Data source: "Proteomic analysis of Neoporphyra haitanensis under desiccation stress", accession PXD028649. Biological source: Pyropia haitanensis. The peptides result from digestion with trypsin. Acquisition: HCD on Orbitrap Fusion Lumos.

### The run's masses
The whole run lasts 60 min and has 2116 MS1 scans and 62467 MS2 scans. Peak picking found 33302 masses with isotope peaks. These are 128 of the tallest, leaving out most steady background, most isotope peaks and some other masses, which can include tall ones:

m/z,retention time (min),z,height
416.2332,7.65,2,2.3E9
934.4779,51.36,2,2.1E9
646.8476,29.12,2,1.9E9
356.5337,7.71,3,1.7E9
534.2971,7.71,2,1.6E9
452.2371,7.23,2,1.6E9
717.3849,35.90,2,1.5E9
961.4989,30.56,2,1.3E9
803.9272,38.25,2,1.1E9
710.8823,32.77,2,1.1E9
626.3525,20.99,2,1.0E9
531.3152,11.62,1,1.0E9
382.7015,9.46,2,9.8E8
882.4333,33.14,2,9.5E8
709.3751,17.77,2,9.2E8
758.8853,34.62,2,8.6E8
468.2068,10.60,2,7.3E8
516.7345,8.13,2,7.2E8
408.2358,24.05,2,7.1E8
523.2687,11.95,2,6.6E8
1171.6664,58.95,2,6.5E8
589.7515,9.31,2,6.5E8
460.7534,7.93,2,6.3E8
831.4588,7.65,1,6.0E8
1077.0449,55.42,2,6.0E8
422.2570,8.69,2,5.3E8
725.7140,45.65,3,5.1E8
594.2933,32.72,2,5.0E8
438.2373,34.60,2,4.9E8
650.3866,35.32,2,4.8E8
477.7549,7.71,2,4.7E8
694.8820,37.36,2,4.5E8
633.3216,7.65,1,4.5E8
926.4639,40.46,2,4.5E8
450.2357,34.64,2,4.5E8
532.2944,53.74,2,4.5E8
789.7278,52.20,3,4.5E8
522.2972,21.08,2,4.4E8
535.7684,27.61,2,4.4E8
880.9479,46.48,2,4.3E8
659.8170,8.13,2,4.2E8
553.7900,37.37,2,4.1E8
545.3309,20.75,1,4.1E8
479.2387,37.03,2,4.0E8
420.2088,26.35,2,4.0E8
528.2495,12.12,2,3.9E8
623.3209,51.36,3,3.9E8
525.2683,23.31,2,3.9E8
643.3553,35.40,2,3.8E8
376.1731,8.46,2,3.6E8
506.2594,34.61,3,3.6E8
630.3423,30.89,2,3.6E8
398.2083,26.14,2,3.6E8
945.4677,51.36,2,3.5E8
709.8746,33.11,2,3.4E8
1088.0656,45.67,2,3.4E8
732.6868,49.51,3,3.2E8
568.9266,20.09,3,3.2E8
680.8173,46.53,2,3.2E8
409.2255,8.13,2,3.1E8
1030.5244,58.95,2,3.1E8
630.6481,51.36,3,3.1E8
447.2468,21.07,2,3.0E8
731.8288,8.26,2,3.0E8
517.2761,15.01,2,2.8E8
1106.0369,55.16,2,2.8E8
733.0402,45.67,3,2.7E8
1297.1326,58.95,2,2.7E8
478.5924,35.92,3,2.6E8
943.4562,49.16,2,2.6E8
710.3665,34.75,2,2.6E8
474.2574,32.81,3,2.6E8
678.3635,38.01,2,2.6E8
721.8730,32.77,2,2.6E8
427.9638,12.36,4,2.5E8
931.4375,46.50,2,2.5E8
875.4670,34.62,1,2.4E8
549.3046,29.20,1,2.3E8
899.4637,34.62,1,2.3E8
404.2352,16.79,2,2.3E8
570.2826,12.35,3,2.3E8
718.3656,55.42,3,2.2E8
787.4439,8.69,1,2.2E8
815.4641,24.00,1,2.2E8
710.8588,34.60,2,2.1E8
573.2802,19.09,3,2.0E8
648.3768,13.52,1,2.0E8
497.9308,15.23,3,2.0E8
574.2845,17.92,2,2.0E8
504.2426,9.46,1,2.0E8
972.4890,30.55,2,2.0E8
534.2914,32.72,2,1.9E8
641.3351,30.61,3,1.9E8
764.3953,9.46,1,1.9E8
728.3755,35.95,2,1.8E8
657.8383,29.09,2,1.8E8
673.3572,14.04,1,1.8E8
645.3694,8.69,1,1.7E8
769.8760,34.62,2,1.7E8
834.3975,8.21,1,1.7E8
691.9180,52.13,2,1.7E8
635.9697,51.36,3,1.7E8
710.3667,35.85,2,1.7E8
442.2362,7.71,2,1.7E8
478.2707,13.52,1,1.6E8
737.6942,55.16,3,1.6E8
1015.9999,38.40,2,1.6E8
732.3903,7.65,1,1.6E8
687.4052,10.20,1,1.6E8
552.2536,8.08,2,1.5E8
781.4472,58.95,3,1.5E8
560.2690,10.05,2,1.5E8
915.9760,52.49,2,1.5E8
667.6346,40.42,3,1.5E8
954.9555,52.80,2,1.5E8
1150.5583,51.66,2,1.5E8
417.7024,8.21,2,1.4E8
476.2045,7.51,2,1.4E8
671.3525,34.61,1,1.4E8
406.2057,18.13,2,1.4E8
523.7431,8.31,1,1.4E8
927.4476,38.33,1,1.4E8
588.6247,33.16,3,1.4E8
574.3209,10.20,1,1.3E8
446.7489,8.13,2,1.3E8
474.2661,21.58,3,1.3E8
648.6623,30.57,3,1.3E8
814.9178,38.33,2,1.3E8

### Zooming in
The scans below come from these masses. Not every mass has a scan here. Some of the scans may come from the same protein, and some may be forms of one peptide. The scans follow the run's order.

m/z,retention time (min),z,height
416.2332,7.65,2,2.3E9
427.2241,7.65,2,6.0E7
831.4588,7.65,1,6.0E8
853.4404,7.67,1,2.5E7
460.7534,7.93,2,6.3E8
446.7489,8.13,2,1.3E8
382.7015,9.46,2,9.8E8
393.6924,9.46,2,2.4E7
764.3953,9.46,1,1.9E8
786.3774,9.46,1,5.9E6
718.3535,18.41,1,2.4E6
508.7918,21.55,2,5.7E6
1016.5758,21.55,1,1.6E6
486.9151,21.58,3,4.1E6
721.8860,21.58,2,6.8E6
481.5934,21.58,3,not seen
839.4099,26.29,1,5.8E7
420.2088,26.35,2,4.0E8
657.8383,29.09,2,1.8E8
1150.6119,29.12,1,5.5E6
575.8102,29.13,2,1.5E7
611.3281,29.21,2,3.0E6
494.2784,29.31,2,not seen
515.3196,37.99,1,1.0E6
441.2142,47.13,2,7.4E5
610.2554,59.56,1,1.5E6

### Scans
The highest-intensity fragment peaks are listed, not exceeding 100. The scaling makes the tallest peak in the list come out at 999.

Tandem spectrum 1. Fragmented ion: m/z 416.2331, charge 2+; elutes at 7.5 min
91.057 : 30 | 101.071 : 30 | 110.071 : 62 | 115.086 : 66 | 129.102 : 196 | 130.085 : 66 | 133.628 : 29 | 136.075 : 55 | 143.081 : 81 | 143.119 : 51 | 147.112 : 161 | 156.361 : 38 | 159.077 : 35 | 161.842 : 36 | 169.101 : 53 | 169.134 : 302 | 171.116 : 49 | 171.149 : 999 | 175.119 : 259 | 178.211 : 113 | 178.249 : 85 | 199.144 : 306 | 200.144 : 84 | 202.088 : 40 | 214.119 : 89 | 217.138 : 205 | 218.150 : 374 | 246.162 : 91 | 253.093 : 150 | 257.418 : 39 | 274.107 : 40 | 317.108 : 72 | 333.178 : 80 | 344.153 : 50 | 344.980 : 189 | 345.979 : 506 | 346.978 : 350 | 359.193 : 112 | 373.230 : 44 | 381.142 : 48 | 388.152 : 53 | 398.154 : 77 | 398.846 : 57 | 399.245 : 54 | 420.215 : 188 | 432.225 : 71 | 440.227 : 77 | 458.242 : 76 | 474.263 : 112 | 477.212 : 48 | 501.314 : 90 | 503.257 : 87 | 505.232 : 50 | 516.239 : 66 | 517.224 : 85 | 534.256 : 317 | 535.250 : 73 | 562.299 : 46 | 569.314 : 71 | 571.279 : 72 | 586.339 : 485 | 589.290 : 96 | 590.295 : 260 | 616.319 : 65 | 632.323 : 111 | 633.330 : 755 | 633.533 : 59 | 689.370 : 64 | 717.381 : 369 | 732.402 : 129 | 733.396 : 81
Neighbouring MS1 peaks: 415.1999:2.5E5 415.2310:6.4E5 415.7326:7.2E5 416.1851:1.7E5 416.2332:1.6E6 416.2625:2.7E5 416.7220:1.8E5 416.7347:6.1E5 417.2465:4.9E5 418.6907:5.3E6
Proposed sequence: VVVNSDAK (high)
From: R-phycoerythrin beta chain (cpeB, Q0ZHI8, Pyropia haitanensis)
Fragment assignments: 147.112 y1 +K; 218.150 y2 +A; 333.178 y3 +D; 420.215 y4 +S; 534.256 y5 +N; 633.330 y6 +V; 732.402 y7 +V; 199.144 b2 +VV; 129.102 y1-H2O; 130.085 y1-NH3; 516.239 y5-H2O; 517.224 y5-NH3; 171.149 a2; 274.107 SDA internal; 388.152 NSDA internal

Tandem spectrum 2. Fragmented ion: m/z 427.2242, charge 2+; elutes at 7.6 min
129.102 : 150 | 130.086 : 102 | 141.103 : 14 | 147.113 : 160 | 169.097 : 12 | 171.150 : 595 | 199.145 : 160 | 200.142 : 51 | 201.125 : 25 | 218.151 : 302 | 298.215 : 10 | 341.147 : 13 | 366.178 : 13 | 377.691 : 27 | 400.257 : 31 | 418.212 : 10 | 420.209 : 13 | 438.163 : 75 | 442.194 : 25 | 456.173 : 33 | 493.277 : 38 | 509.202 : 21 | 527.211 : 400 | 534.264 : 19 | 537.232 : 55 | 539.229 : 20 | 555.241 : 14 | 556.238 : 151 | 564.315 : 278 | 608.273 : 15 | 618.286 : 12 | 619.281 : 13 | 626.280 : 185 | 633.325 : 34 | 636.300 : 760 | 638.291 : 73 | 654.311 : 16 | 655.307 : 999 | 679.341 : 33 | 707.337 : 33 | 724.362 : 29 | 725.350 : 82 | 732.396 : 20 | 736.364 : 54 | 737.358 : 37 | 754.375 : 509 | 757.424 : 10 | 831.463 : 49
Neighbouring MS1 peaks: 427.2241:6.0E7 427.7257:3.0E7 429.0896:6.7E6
Against scan 1, this peptide measures about 21.98 Da heavier. Shared peaks include scan 1's b2, y1 and y2. Moved by the same mass: scan 1's y4 to 442.194, y5 to 556.238, y6 to 655.307, y7 to 754.375.
Proposed sequence: VVVNSDAK plus a sodium ion in place of a proton (+21.982 Da), site not determined (fairly high)
From: R-phycoerythrin beta chain (cpeB, Q0ZHI8, Pyropia haitanensis)
Fragment assignments: 147.113 y1 +K; 218.151 y2 +A; 442.194 y4 +SD[Cation:Na]; 556.238 y5 +N; 655.307 y6 +V; 754.375 y7 +V; 377.691 y7++; 199.145 b2 +VV; 298.215 b3 +V; 636.300 b6 +NSD[Cation:Na]; 707.337 b7 +A; 129.102 y1-H2O; 130.086 y1-NH3; 200.142 y2-H2O; 201.125 y2-NH3; 736.364 y7-H2O; 618.286 b6-H2O; 171.150 a2; 679.341 a7; 438.163 VNSD[Cation:Na] internal

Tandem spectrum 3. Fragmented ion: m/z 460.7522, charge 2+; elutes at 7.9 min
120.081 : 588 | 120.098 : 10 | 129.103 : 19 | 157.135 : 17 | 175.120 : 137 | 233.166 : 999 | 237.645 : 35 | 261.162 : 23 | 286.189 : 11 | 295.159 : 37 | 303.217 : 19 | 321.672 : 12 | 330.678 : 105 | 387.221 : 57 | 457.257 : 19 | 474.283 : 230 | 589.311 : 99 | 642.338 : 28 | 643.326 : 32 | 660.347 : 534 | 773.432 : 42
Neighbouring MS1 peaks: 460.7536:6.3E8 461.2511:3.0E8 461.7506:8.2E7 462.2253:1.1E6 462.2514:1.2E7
Proposed sequence: FIADGNKR (high)
From: R-phycoerythrin beta chain (cpeB, Q0ZHI8, Pyropia haitanensis)
Fragment assignments: 175.120 y1 +R; 303.217 y2 +K; 474.283 y4 +GN; 237.645 y4++; 589.311 y5 +D; 295.159 y5++; 660.347 y6 +A; 330.678 y6++; 773.432 y7 +I; 387.221 y7++; 261.162 b2 +FI; 286.189 y2-NH3; 457.257 y4-NH3; 642.338 y6-H2O; 643.326 y6-NH3; 321.672 y6-H2O++; 233.166 a2; 120.081 Imm-F

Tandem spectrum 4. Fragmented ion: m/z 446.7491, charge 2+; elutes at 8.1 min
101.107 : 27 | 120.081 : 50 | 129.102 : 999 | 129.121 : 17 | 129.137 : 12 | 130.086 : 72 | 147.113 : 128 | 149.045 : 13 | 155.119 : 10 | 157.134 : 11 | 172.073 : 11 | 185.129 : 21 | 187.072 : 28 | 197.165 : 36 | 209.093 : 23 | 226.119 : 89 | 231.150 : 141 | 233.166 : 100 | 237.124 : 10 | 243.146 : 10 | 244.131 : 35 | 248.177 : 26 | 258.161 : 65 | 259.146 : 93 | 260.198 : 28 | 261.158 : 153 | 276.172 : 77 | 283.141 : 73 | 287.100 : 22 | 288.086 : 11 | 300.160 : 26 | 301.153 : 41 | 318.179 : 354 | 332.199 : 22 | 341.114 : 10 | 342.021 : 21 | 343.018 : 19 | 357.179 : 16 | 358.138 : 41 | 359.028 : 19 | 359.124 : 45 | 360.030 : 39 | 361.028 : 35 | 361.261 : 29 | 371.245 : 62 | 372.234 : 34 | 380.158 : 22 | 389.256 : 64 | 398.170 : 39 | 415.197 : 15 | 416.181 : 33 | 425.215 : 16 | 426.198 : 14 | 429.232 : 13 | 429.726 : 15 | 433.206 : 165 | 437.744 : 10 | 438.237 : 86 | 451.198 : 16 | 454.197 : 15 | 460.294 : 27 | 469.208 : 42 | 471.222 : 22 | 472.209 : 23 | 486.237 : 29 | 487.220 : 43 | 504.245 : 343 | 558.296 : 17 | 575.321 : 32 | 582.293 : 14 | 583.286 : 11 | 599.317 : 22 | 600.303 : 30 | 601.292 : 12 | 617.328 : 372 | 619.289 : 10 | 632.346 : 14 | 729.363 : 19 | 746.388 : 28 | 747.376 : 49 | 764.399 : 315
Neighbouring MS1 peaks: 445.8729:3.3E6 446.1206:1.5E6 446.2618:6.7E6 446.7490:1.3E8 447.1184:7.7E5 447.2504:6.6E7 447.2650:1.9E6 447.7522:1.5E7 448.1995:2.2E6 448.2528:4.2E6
Proposed sequence: KFIADGNK (high)
From: R-phycoerythrin beta chain (cpeB, Q0ZHI8, Pyropia haitanensis)
Fragment assignments: 147.113 y1 +K; 261.158 y2 +N; 318.179 y3 +G; 433.206 y4 +D; 504.245 y5 +A; 617.328 y6 +I; 764.399 y7 +F; 276.172 b2 +KF; 389.256 b3 +I; 460.294 b4 +A; 575.321 b5 +D; 632.346 b6 +G; 746.388 b7 +N; 129.102 y1-H2O; 130.086 y1-NH3; 243.146 y2-H2O; 244.131 y2-NH3; 301.153 y3-NH3; 415.197 y4-H2O; 416.181 y4-NH3; 486.237 y5-H2O; 487.220 y5-NH3; 599.317 y6-H2O; 600.303 y6-NH3; 300.160 y6-H2O++; 747.376 y7-NH3; 258.161 b2-H2O; 259.146 b2-NH3; 371.245 b3-H2O; 372.234 b3-NH3; 558.296 b5-NH3; 729.363 b7-NH3; 101.107 a1; 248.177 a2; 361.261 a3; 437.744 precursor-H2O++; 438.237 precursor-NH3++; 157.134 IA-CO internal; 172.073 GN internal; 185.129 IA internal; 187.072 AD internal; 287.100 DGN internal; 332.199 FIA internal; 357.179 IADG internal; 358.138 ADGN internal; 120.081 Imm-F

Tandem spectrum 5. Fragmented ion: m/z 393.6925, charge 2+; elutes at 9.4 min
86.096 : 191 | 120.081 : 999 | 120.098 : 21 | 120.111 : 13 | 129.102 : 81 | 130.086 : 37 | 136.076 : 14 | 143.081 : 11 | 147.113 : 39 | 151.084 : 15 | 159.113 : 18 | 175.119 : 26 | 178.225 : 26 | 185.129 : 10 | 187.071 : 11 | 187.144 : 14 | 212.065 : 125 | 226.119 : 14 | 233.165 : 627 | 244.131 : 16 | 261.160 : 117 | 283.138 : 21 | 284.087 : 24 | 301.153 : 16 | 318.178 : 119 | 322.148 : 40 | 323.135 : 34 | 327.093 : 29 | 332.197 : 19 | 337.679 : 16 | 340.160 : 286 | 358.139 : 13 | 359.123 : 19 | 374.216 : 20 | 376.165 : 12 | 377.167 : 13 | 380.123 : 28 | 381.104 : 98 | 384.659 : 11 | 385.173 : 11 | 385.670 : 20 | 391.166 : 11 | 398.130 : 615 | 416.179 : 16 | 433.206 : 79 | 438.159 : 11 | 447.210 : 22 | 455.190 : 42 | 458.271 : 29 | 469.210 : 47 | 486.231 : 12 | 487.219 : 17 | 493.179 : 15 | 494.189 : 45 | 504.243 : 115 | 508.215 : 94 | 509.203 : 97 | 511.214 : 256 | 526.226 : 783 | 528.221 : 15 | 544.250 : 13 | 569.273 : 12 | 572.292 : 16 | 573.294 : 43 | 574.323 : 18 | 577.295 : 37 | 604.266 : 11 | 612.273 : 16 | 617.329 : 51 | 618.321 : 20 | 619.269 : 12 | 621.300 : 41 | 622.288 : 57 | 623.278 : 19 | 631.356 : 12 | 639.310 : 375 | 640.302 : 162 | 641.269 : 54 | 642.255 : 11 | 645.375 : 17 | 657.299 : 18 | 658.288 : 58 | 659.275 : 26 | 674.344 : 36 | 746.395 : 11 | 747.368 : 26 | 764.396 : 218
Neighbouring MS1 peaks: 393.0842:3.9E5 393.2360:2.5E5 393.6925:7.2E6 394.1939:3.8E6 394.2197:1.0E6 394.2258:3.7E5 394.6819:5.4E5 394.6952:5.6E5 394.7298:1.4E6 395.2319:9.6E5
Compared with scan 4, the neutral mass is about 106.11 Da lighter. Recurring here: scan 4's y1 and y3. Moved by the same mass: scan 4's b5 to 469.210 (b4 here), b6 to 526.226 (b5 here).
Proposed sequence: FIADGNK + a sodium ion in place of a proton (+21.982 Da) (site open) (fairly high)
From: R-phycoerythrin beta chain (cpeB, Q0ZHI8, Pyropia haitanensis)
Fragment assignments: 147.113 y1 +K; 318.178 y3 +GN; 455.190 y4 +D[Cation:Na]; 639.310 y6 +IA; 261.160 b2 +FI; 332.197 b3 +A; 469.210 b4 +D[Cation:Na]; 526.226 b5 +G; 129.102 y1-H2O; 130.086 y1-NH3; 244.131 y2-NH3; 301.153 y3-NH3; 438.159 y4-NH3; 509.203 y5-NH3; 621.300 y6-H2O; 622.288 y6-NH3; 508.215 b5-H2O; 233.165 a2; 385.173 precursor-NH3++; 185.129 IA internal; 86.096 Imm-L/I; 120.081 Imm-F

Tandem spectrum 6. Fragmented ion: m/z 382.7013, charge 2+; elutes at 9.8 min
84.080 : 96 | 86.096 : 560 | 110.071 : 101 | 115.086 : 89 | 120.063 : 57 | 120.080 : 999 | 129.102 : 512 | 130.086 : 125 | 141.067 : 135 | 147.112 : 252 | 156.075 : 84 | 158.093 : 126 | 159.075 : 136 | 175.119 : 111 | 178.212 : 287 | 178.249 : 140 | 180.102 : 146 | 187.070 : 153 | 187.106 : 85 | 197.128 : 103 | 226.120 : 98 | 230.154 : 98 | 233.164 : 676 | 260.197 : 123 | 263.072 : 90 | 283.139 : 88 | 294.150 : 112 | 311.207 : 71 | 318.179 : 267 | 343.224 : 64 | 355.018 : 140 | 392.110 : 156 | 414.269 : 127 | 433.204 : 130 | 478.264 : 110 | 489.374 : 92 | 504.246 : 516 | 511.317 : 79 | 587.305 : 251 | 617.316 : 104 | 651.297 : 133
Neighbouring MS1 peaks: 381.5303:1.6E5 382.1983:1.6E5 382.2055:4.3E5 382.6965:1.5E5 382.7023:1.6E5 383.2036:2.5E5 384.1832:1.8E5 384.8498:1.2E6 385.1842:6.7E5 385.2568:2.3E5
Relative to scan 5, this peptide measures about 21.98 Da lighter. Recurring here: scan 5's y1 and y3. Shifted by that mass: that scan's b5 to 504.246, y4 to 433.204, y6 to 617.316.
Proposed sequence: FIADGNK (fairly high)
From: R-phycoerythrin beta chain (cpeB, Q0ZHI8, Pyropia haitanensis)
Fragment assignments: 147.112 y1 +K; 318.179 y3 +GN; 433.204 y4 +D; 617.316 y6 +IA; 504.246 b5; 129.102 y1-H2O; 130.086 y1-NH3; 233.164 a2; 159.075 AD-CO internal; 187.070 AD internal; 84.080 Imm-K-NH3; 86.096 Imm-L/I; 120.080 Imm-F

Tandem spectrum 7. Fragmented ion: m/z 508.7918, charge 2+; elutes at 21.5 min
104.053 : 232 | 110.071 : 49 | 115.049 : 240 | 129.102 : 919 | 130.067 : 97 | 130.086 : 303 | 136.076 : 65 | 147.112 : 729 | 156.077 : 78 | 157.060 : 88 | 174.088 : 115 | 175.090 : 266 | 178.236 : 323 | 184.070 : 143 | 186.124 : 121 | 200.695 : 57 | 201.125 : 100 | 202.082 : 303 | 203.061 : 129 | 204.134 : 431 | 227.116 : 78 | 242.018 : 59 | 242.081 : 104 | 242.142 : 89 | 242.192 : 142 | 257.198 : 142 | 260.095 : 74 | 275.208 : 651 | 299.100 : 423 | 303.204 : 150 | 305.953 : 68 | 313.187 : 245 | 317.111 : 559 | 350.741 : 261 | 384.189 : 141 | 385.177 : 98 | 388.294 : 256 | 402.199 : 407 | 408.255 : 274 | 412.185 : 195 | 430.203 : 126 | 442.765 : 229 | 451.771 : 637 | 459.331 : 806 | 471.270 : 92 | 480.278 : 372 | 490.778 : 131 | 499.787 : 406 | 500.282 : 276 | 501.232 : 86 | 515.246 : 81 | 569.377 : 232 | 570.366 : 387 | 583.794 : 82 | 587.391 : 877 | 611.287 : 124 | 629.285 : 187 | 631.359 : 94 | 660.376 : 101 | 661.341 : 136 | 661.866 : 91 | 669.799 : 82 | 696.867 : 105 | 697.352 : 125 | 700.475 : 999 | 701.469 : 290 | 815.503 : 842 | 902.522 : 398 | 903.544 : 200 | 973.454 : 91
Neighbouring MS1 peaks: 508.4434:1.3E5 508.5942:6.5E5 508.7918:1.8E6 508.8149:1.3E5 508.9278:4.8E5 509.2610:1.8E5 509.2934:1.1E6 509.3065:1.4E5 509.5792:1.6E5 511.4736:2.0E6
Proposed sequence: GGSDLQALKK (high)
From: R-phycoerythrin beta chain (cpeB, Q0ZHI8, Pyropia haitanensis)
Fragment assignments: 147.112 y1 +K; 275.208 y2 +K; 388.294 y3 +L; 459.331 y4 +A; 587.391 y5 +Q; 700.475 y6 +L; 350.741 y6++; 815.503 y7 +D; 408.255 y7++; 902.522 y8 +S; 451.771 y8++; 480.278 y9++ +G; 115.049 b2 +GG; 202.082 b3 +S; 317.111 b4 +D; 629.285 b7 +LQA; 129.102 y1-H2O; 130.086 y1-NH3; 257.198 y2-H2O; 570.366 y5-NH3; 442.765 y8-H2O++; 471.270 y9-H2O++; 184.070 b3-H2O; 299.100 b4-H2O; 412.185 b5-H2O; 611.287 b7-H2O; 174.088 a3; 499.787 precursor-H2O++; 500.282 precursor-NH3++; 313.187 LQA internal

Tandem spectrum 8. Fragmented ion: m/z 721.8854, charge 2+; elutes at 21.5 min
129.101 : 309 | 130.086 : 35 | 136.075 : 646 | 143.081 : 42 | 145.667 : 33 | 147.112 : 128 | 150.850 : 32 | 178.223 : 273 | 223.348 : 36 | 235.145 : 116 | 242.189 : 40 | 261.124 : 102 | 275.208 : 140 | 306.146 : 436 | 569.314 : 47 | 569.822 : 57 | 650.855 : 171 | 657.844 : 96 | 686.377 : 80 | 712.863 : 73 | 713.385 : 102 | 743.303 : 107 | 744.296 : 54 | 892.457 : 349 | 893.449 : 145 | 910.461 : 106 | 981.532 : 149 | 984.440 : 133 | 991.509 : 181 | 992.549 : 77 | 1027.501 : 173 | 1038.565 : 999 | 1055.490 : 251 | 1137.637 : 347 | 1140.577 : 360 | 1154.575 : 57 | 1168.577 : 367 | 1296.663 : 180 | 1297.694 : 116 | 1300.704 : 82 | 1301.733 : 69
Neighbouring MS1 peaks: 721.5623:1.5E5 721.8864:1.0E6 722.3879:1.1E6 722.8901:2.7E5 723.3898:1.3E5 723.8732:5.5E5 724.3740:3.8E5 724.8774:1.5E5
Compared with scan 7, this peptide measures about 426.19 Da heavier. The two peak together, so the shorter may have broken off the longer in the ion source. Recurring here: that scan's y1 and y2. Moved by the same mass: scan 7's b4 to 743.303 (b8 here), b7 to 1055.490 (b11 here).
Proposed sequence: AAYVGGSDLQALKK plus a sodium ion in place of a proton (+21.982 Da), site not determined (fairly high)
From: R-phycoerythrin beta chain (cpeB, Q0ZHI8, Pyropia haitanensis)
Fragment assignments: 147.112 y1 +K; 275.208 y2 +K; 981.532 y9; 1038.565 y10 +G; 1137.637 y11 +V; 569.314 y11++; 1300.704 y12 +Y; 650.855 y12++; 686.377 y13++ +A; 143.081 b2 +AA; 306.146 b3 +Y; 743.303 b8; 984.440 b10 +LQ; 1055.490 b11 +A; 1168.577 b12 +L; 1296.663 b13 +K; 129.101 y1-H2O; 130.086 y1-NH3; 1140.577 a12; 713.385 precursor-NH3++; 242.189 LK internal; 136.075 Imm-Y

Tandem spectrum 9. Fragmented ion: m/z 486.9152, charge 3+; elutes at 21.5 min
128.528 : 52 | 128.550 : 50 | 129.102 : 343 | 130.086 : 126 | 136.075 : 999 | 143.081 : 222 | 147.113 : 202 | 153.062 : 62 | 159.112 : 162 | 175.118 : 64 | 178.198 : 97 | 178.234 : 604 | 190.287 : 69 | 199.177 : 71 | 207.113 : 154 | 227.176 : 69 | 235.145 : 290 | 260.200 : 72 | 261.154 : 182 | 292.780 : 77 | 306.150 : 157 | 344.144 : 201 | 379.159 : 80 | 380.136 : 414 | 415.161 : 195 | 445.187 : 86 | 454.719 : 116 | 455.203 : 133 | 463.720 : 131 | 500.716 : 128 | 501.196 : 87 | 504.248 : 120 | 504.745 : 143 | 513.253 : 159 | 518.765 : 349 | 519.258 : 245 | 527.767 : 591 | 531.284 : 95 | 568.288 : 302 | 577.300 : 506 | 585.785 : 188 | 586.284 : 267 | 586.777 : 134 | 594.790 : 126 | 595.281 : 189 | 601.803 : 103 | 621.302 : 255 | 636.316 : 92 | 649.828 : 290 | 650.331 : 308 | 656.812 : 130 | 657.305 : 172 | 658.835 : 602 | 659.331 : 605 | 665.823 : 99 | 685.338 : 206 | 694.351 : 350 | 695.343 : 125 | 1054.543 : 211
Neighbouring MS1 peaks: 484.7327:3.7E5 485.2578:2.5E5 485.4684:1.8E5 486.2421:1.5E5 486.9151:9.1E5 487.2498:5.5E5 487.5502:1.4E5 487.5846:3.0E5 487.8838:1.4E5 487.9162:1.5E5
Proposed sequence: AAYVGGSDLQALKK plus a calcium ion in place of two protons (+37.947 Da), site not determined (low)
From: R-phycoerythrin beta chain (cpeB, Q0ZHI8, Pyropia haitanensis), if the peptide is right
Fragment assignments: 147.113 y1 +K; 527.767 y10++; 577.300 y11++ +V; 658.835 y12++ +Y; 694.351 y13++ +A; 143.081 b2 +AA; 306.150 b3 +Y; 519.258 b6 +VGG; 656.812 b13++; 129.102 y1-H2O; 130.086 y1-NH3; 518.765 y10-H2O++; 568.288 y11-H2O++; 649.828 y12-H2O++; 685.338 y13-H2O++; 136.075 Imm-Y; 650.331 y12-H2O++ isotope; 659.331 y12++ isotope

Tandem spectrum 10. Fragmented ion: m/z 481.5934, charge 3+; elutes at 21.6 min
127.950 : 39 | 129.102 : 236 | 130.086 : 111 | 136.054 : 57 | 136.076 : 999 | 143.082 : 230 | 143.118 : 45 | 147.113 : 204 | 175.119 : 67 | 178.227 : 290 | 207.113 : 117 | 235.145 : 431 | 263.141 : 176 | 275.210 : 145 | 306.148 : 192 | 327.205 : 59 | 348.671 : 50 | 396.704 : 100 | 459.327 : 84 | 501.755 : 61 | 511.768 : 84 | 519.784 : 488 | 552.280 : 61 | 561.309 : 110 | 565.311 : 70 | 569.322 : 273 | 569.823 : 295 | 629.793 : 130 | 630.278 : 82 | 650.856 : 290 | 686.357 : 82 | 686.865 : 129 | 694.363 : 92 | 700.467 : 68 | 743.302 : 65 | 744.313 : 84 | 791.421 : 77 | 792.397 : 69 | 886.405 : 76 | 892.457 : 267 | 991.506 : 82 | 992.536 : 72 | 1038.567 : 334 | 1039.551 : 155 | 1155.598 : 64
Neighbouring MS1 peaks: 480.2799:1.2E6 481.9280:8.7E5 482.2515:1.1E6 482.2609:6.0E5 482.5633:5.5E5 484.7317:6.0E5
Same neutral mass as scan 8, at another charge and at about the same time. The peaks in common include scan 8's b2, b3, b8, y1, y2, y10, y11++ and y12++.
Proposed sequence: AAYVGGSDLQALKK plus a sodium ion in place of a proton (+21.982 Da), site not determined (fairly high)
From: R-phycoerythrin beta chain (cpeB, Q0ZHI8, Pyropia haitanensis)
Fragment assignments: 147.113 y1 +K; 275.210 y2 +K; 459.327 y4 +AL; 700.467 y6 +LQ; 1038.567 y10; 519.784 y10++; 569.322 y11++ +V; 650.856 y12++ +Y; 686.357 y13++ +A; 143.082 b2 +AA; 306.148 b3 +Y; 743.302 b8; 129.102 y1-H2O; 130.086 y1-NH3; 235.145 YV-CO internal; 263.141 YV internal; 136.076 Imm-Y; 569.823 y11++ isotope; 686.865 y13++ isotope

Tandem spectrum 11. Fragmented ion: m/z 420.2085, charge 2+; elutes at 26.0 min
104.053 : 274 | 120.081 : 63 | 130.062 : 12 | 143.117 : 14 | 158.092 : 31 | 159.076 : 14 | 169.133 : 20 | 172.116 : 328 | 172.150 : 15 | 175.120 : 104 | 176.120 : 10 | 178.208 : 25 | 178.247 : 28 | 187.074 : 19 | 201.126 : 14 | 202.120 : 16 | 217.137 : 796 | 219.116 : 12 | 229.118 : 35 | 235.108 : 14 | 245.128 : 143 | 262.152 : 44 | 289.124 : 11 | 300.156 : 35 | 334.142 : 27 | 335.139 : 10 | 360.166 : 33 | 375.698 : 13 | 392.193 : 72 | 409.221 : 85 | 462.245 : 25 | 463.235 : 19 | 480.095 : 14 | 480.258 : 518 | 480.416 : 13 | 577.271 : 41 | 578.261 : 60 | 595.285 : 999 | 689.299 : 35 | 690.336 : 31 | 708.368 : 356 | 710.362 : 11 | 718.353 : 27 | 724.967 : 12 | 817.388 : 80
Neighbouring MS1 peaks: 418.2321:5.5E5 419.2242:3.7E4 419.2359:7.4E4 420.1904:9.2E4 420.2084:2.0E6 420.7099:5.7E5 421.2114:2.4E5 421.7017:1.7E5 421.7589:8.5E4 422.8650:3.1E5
Proposed sequence: MLDAFSR (high)
From: R-phycoerythrin beta chain (cpeB, Q0ZHI8, Pyropia haitanensis)
Fragment assignments: 175.120 y1 +R; 262.152 y2 +S; 409.221 y3 +F; 480.258 y4 +A; 595.285 y5 +D; 708.368 y6 +L; 360.166 b3 +MLD; 578.261 b5 +AF; 158.092 y1-NH3; 392.193 y3-NH3; 462.245 y4-H2O; 463.235 y4-NH3; 577.271 y5-H2O; 217.137 a2; 159.076 DA-CO internal; 187.074 DA internal; 201.126 LD-CO internal; 229.118 LD internal; 235.108 FS internal; 300.156 LDA internal; 334.142 DAF internal; 104.053 Imm-M; 120.081 Imm-F

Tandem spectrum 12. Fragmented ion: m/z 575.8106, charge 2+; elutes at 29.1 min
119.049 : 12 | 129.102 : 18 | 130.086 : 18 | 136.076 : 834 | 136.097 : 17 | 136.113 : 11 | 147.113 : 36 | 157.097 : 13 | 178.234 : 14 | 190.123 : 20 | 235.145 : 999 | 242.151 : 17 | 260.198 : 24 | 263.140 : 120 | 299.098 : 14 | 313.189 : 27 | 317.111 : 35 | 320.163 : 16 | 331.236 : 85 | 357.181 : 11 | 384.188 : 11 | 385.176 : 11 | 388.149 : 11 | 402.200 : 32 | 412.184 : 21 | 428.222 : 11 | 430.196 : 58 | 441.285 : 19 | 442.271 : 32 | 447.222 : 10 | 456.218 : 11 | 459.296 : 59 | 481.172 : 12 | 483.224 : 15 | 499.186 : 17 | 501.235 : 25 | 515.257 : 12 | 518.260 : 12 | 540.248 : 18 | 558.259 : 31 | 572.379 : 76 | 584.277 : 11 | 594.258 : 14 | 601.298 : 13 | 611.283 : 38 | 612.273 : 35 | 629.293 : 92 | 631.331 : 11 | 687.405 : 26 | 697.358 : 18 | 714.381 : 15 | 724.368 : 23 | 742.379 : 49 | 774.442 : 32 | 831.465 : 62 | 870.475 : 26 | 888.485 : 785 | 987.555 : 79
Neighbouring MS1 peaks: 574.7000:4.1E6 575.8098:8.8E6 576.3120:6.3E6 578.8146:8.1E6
Proposed sequence: YVGGSDLQALK (high)
From: R-phycoerythrin beta chain (cpeB, Q0ZHI8, Pyropia haitanensis)
Fragment assignments: 147.113 y1 +K; 260.198 y2 +L; 331.236 y3 +A; 459.296 y4 +Q; 572.379 y5 +L; 687.405 y6 +D; 774.442 y7 +S; 831.465 y8 +G; 888.485 y9 +G; 987.555 y10 +V; 263.140 b2 +YV; 320.163 b3 +G; 129.102 y1-H2O; 130.086 y1-NH3; 441.285 y4-H2O; 442.271 y4-NH3; 870.475 y9-H2O; 235.145 a2; 157.097 VG internal; 242.151 LQ internal; 313.189 LQA internal; 317.111 GGSD internal; 357.181 DLQ internal; 136.076 Imm-Y

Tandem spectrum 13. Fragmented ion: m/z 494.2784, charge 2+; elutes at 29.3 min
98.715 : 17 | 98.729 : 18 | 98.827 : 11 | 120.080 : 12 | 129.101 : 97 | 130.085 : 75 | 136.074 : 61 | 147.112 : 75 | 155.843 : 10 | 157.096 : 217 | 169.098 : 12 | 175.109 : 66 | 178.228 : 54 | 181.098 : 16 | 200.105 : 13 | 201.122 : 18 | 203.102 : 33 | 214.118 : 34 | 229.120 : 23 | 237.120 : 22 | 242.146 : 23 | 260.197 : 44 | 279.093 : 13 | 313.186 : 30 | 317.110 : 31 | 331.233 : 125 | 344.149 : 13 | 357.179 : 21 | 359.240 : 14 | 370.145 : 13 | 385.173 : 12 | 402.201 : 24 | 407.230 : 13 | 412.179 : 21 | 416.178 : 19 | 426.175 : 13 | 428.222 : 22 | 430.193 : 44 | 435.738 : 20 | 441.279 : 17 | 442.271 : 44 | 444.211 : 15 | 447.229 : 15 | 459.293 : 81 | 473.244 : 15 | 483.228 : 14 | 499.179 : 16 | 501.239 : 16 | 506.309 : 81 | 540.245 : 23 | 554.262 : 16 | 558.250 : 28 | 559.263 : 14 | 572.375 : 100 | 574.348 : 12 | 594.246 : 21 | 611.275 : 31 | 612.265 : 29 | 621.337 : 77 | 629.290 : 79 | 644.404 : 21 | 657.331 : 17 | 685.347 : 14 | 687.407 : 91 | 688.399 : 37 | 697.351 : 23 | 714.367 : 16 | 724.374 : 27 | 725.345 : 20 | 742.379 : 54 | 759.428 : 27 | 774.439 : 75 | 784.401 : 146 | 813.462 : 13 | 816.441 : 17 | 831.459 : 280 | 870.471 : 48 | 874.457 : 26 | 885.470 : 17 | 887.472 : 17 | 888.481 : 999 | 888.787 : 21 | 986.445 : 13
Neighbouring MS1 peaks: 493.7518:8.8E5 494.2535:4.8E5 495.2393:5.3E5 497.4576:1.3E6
Relative to scan 12, this peptide measures about 163.06 Da lighter. Shared peaks include scan 12's y2, y3, y4, y5, y6, y7, y8 and y9. Moved by the same mass: that scan's b3 to 157.096 (b2 here).
Proposed sequence: VGGSDLQALK (high)
From: R-phycoerythrin beta chain (cpeB, Q0ZHI8, Pyropia haitanensis)
Fragment assignments: 147.112 y1 +K; 260.197 y2 +L; 331.233 y3 +A; 459.293 y4 +Q; 572.375 y5 +L; 687.407 y6 +D; 774.439 y7 +S; 831.459 y8 +G; 888.481 y9 +G; 157.096 b2 +VG; 214.118 b3 +G; 416.178 b5 +SD; 657.331 b7 +LQ; 130.085 y1-NH3; 441.279 y4-H2O; 442.271 y4-NH3; 813.462 y8-H2O; 407.230 y8-H2O++; 870.471 y9-H2O; 435.738 y9-H2O++; 129.101 a2; 200.105 QA internal; 201.122 DL-CO internal; 229.120 DL internal; 313.186 LQA internal; 317.110 GGSD internal; 357.179 DLQ internal; 444.211 SDLQ internal

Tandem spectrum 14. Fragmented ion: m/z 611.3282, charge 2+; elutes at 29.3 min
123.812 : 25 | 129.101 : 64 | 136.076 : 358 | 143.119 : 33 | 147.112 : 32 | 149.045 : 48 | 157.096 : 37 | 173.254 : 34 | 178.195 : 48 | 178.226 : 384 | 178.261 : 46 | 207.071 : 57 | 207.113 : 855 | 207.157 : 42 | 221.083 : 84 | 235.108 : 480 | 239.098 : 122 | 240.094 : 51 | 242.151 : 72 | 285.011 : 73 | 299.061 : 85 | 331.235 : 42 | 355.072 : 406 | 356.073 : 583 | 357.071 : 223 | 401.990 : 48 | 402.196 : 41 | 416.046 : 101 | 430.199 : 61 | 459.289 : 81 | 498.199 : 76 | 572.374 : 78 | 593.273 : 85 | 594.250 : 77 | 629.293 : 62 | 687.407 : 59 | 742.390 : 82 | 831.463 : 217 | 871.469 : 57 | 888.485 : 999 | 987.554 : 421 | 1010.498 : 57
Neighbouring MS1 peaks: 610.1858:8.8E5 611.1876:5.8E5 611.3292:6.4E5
Compared with scan 12, this peptide measures about 71.04 Da heavier. Recurring here: scan 12's y1, y3, y4, y5, y6, y8, y9 and y10.
Proposed sequence: AYVGGSDLQALK (high)
From: R-phycoerythrin beta chain (cpeB, Q0ZHI8, Pyropia haitanensis)
Fragment assignments: 147.112 y1 +K; 331.235 y3 +AL; 459.289 y4 +Q; 572.374 y5 +L; 687.407 y6 +D; 831.463 y8 +GS; 888.485 y9 +G; 987.554 y10 +V; 235.108 b2 +AY; 129.101 y1-H2O; 871.469 y9-NH3; 207.113 a2; 157.096 VG internal; 242.151 LQ internal; 136.076 Imm-Y

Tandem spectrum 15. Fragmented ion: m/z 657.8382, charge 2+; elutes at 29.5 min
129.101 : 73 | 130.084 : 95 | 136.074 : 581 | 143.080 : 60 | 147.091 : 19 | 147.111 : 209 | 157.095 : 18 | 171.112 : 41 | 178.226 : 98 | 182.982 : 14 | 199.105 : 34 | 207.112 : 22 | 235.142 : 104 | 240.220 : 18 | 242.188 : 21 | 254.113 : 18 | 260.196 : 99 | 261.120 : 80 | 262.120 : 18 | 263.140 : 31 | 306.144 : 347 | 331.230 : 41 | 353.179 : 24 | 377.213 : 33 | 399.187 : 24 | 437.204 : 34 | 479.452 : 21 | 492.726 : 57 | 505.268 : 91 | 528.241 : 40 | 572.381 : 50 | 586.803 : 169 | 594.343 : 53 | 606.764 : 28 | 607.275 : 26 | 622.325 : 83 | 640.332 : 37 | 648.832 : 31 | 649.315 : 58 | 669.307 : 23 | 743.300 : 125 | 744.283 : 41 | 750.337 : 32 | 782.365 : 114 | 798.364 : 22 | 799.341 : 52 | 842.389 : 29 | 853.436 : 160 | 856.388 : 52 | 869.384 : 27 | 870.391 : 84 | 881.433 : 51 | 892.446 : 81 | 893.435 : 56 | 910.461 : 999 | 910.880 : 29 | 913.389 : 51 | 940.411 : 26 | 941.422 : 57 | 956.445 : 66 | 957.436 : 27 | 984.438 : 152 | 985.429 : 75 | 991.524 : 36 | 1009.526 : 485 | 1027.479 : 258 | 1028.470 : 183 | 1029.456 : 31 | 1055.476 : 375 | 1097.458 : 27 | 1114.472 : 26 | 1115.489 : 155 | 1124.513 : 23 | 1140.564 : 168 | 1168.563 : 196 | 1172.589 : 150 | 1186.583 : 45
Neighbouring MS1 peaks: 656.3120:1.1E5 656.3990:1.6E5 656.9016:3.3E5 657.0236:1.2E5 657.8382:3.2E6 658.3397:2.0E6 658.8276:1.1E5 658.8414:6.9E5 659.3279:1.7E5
Against scan 8, the neutral mass is about 128.09 Da lighter. Recurring here: scan 8's b2, b3, b8, b10, b11, b12 and y1. Moved by the same mass, divided by the ion's charge: that scan's y9 to 853.436 (y8 here), y10 to 910.461 (y9 here), y11 to 1009.526 (y10 here), y11++ to 505.268 (y10++ here), y12 to 1172.589 (y11 here).
Proposed sequence: AAYVGGSDLQALK with a sodium ion in place of a proton (+21.982 Da) (unlocalised) (fairly high)
From: R-phycoerythrin beta chain (cpeB, Q0ZHI8, Pyropia haitanensis)
Fragment assignments: 147.111 y1 +K; 260.196 y2 +L; 331.230 y3 +A; 572.381 y5 +LQ; 853.436 y8 +GSD[Cation:Na]; 910.461 y9 +G; 1009.526 y10 +V; 505.268 y10++; 1172.589 y11 +Y; 586.803 y11++; 622.325 y12++ +A; 143.080 b2 +AA; 306.144 b3 +Y; 743.300 b8; 856.388 b9 +L; 984.438 b10 +Q; 1055.476 b11 +A; 1168.563 b12 +L; 129.101 y1-H2O; 130.084 y1-NH3; 242.188 y2-H2O; 892.446 y9-H2O; 893.435 y9-NH3; 991.524 y10-H2O; 956.445 a10; 1027.479 a11; 1140.564 a12; 648.832 precursor-H2O++; 649.315 precursor-NH3++; 235.142 YV-CO internal; 263.140 YV internal; 136.074 Imm-Y

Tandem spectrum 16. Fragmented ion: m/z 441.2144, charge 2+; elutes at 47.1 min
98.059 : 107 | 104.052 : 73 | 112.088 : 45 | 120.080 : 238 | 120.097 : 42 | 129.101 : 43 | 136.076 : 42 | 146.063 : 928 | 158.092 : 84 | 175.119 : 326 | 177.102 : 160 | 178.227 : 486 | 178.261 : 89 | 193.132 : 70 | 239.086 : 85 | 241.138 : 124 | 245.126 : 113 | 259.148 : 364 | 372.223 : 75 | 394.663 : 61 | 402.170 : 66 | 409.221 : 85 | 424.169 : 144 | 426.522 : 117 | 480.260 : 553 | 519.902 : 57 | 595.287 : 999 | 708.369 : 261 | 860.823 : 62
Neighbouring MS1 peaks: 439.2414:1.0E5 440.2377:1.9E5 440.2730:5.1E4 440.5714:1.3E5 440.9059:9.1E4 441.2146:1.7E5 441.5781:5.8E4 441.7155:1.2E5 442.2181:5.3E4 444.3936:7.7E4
Against scan 11, the neutral mass is about 42.01 Da heavier. The peaks in common include that scan's y1, y3, y4, y5 and y6. Moved by the same mass: that scan's b3 to 402.170.
Proposed sequence: [Acetyl]-MLDAFSR (high)
From: R-phycoerythrin beta chain (cpeB, Q0ZHI8, Pyropia haitanensis)
Fragment assignments: 175.119 y1 +R; 409.221 y3 +FS; 480.260 y4 +A; 595.287 y5 +D; 708.369 y6 +L; 402.170 b3 +[Acetyl]-MLD; 158.092 y1-NH3; 245.126 y2-NH3; 146.063 a1; 259.148 a2; 104.052 Imm-M; 112.088 Imm-R-NH3; 120.080 Imm-F

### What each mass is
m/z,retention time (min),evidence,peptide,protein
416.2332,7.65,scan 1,VVVNSDAK,cpeB
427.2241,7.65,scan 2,"VVVNSDAK, carrying a sodium ion in place of a proton (+21.982 Da) at an undetermined site",cpeB
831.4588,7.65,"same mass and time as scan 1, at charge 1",VVVNSDAK,cpeB
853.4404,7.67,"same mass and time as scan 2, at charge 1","VVVNSDAK and a sodium ion in place of a proton (+21.982 Da), position not fixed by the fragments",cpeB
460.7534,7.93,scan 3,FIADGNKR,cpeB
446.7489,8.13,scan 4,KFIADGNK,cpeB
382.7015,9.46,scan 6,FIADGNK,cpeB
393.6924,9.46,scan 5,FIADGNK with a sodium ion in place of a proton (+21.982 Da) (unlocalised),cpeB
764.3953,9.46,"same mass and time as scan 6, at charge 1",FIADGNK,cpeB
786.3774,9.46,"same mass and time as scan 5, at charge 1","FIADGNK and a sodium ion in place of a proton (+21.982 Da), position not fixed by the fragments",cpeB
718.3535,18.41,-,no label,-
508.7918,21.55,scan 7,GGSDLQALKK,cpeB
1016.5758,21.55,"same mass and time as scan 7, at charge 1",GGSDLQALKK,cpeB
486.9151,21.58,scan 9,AAYVGGSDLQALKK with a calcium ion in place of two protons (+37.947 Da) (unlocalised) (only a guess),"cpeB, if the peptide is right"
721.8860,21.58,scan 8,AAYVGGSDLQALKK with a sodium ion in place of a proton (+21.982 Da) (unlocalised),cpeB
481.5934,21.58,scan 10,"AAYVGGSDLQALKK, carrying a sodium ion in place of a proton (+21.982 Da) at an undetermined site",cpeB
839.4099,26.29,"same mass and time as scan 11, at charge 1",MLDAFSR,cpeB
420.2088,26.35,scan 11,MLDAFSR,cpeB
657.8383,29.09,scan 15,"AAYVGGSDLQALK and a sodium ion in place of a proton (+21.982 Da), position not fixed by the fragments",cpeB
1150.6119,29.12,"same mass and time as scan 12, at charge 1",YVGGSDLQALK,cpeB
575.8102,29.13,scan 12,YVGGSDLQALK,cpeB
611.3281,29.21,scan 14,AYVGGSDLQALK,cpeB
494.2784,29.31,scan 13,VGGSDLQALK,cpeB
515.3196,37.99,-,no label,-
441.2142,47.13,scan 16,[Acetyl]-MLDAFSR,cpeB
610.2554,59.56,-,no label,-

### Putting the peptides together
- Scans 1, 2, 3, 4, 5, 6, 7, 8, 10, 11, 12, 13, 14, 15 and 16: 11 peptides of R-phycoerythrin beta chain (cpeB, Q0ZHI8, Pyropia haitanensis). These scans cover residues 1-37 of its 177 residues. Scan 9 may belong here too.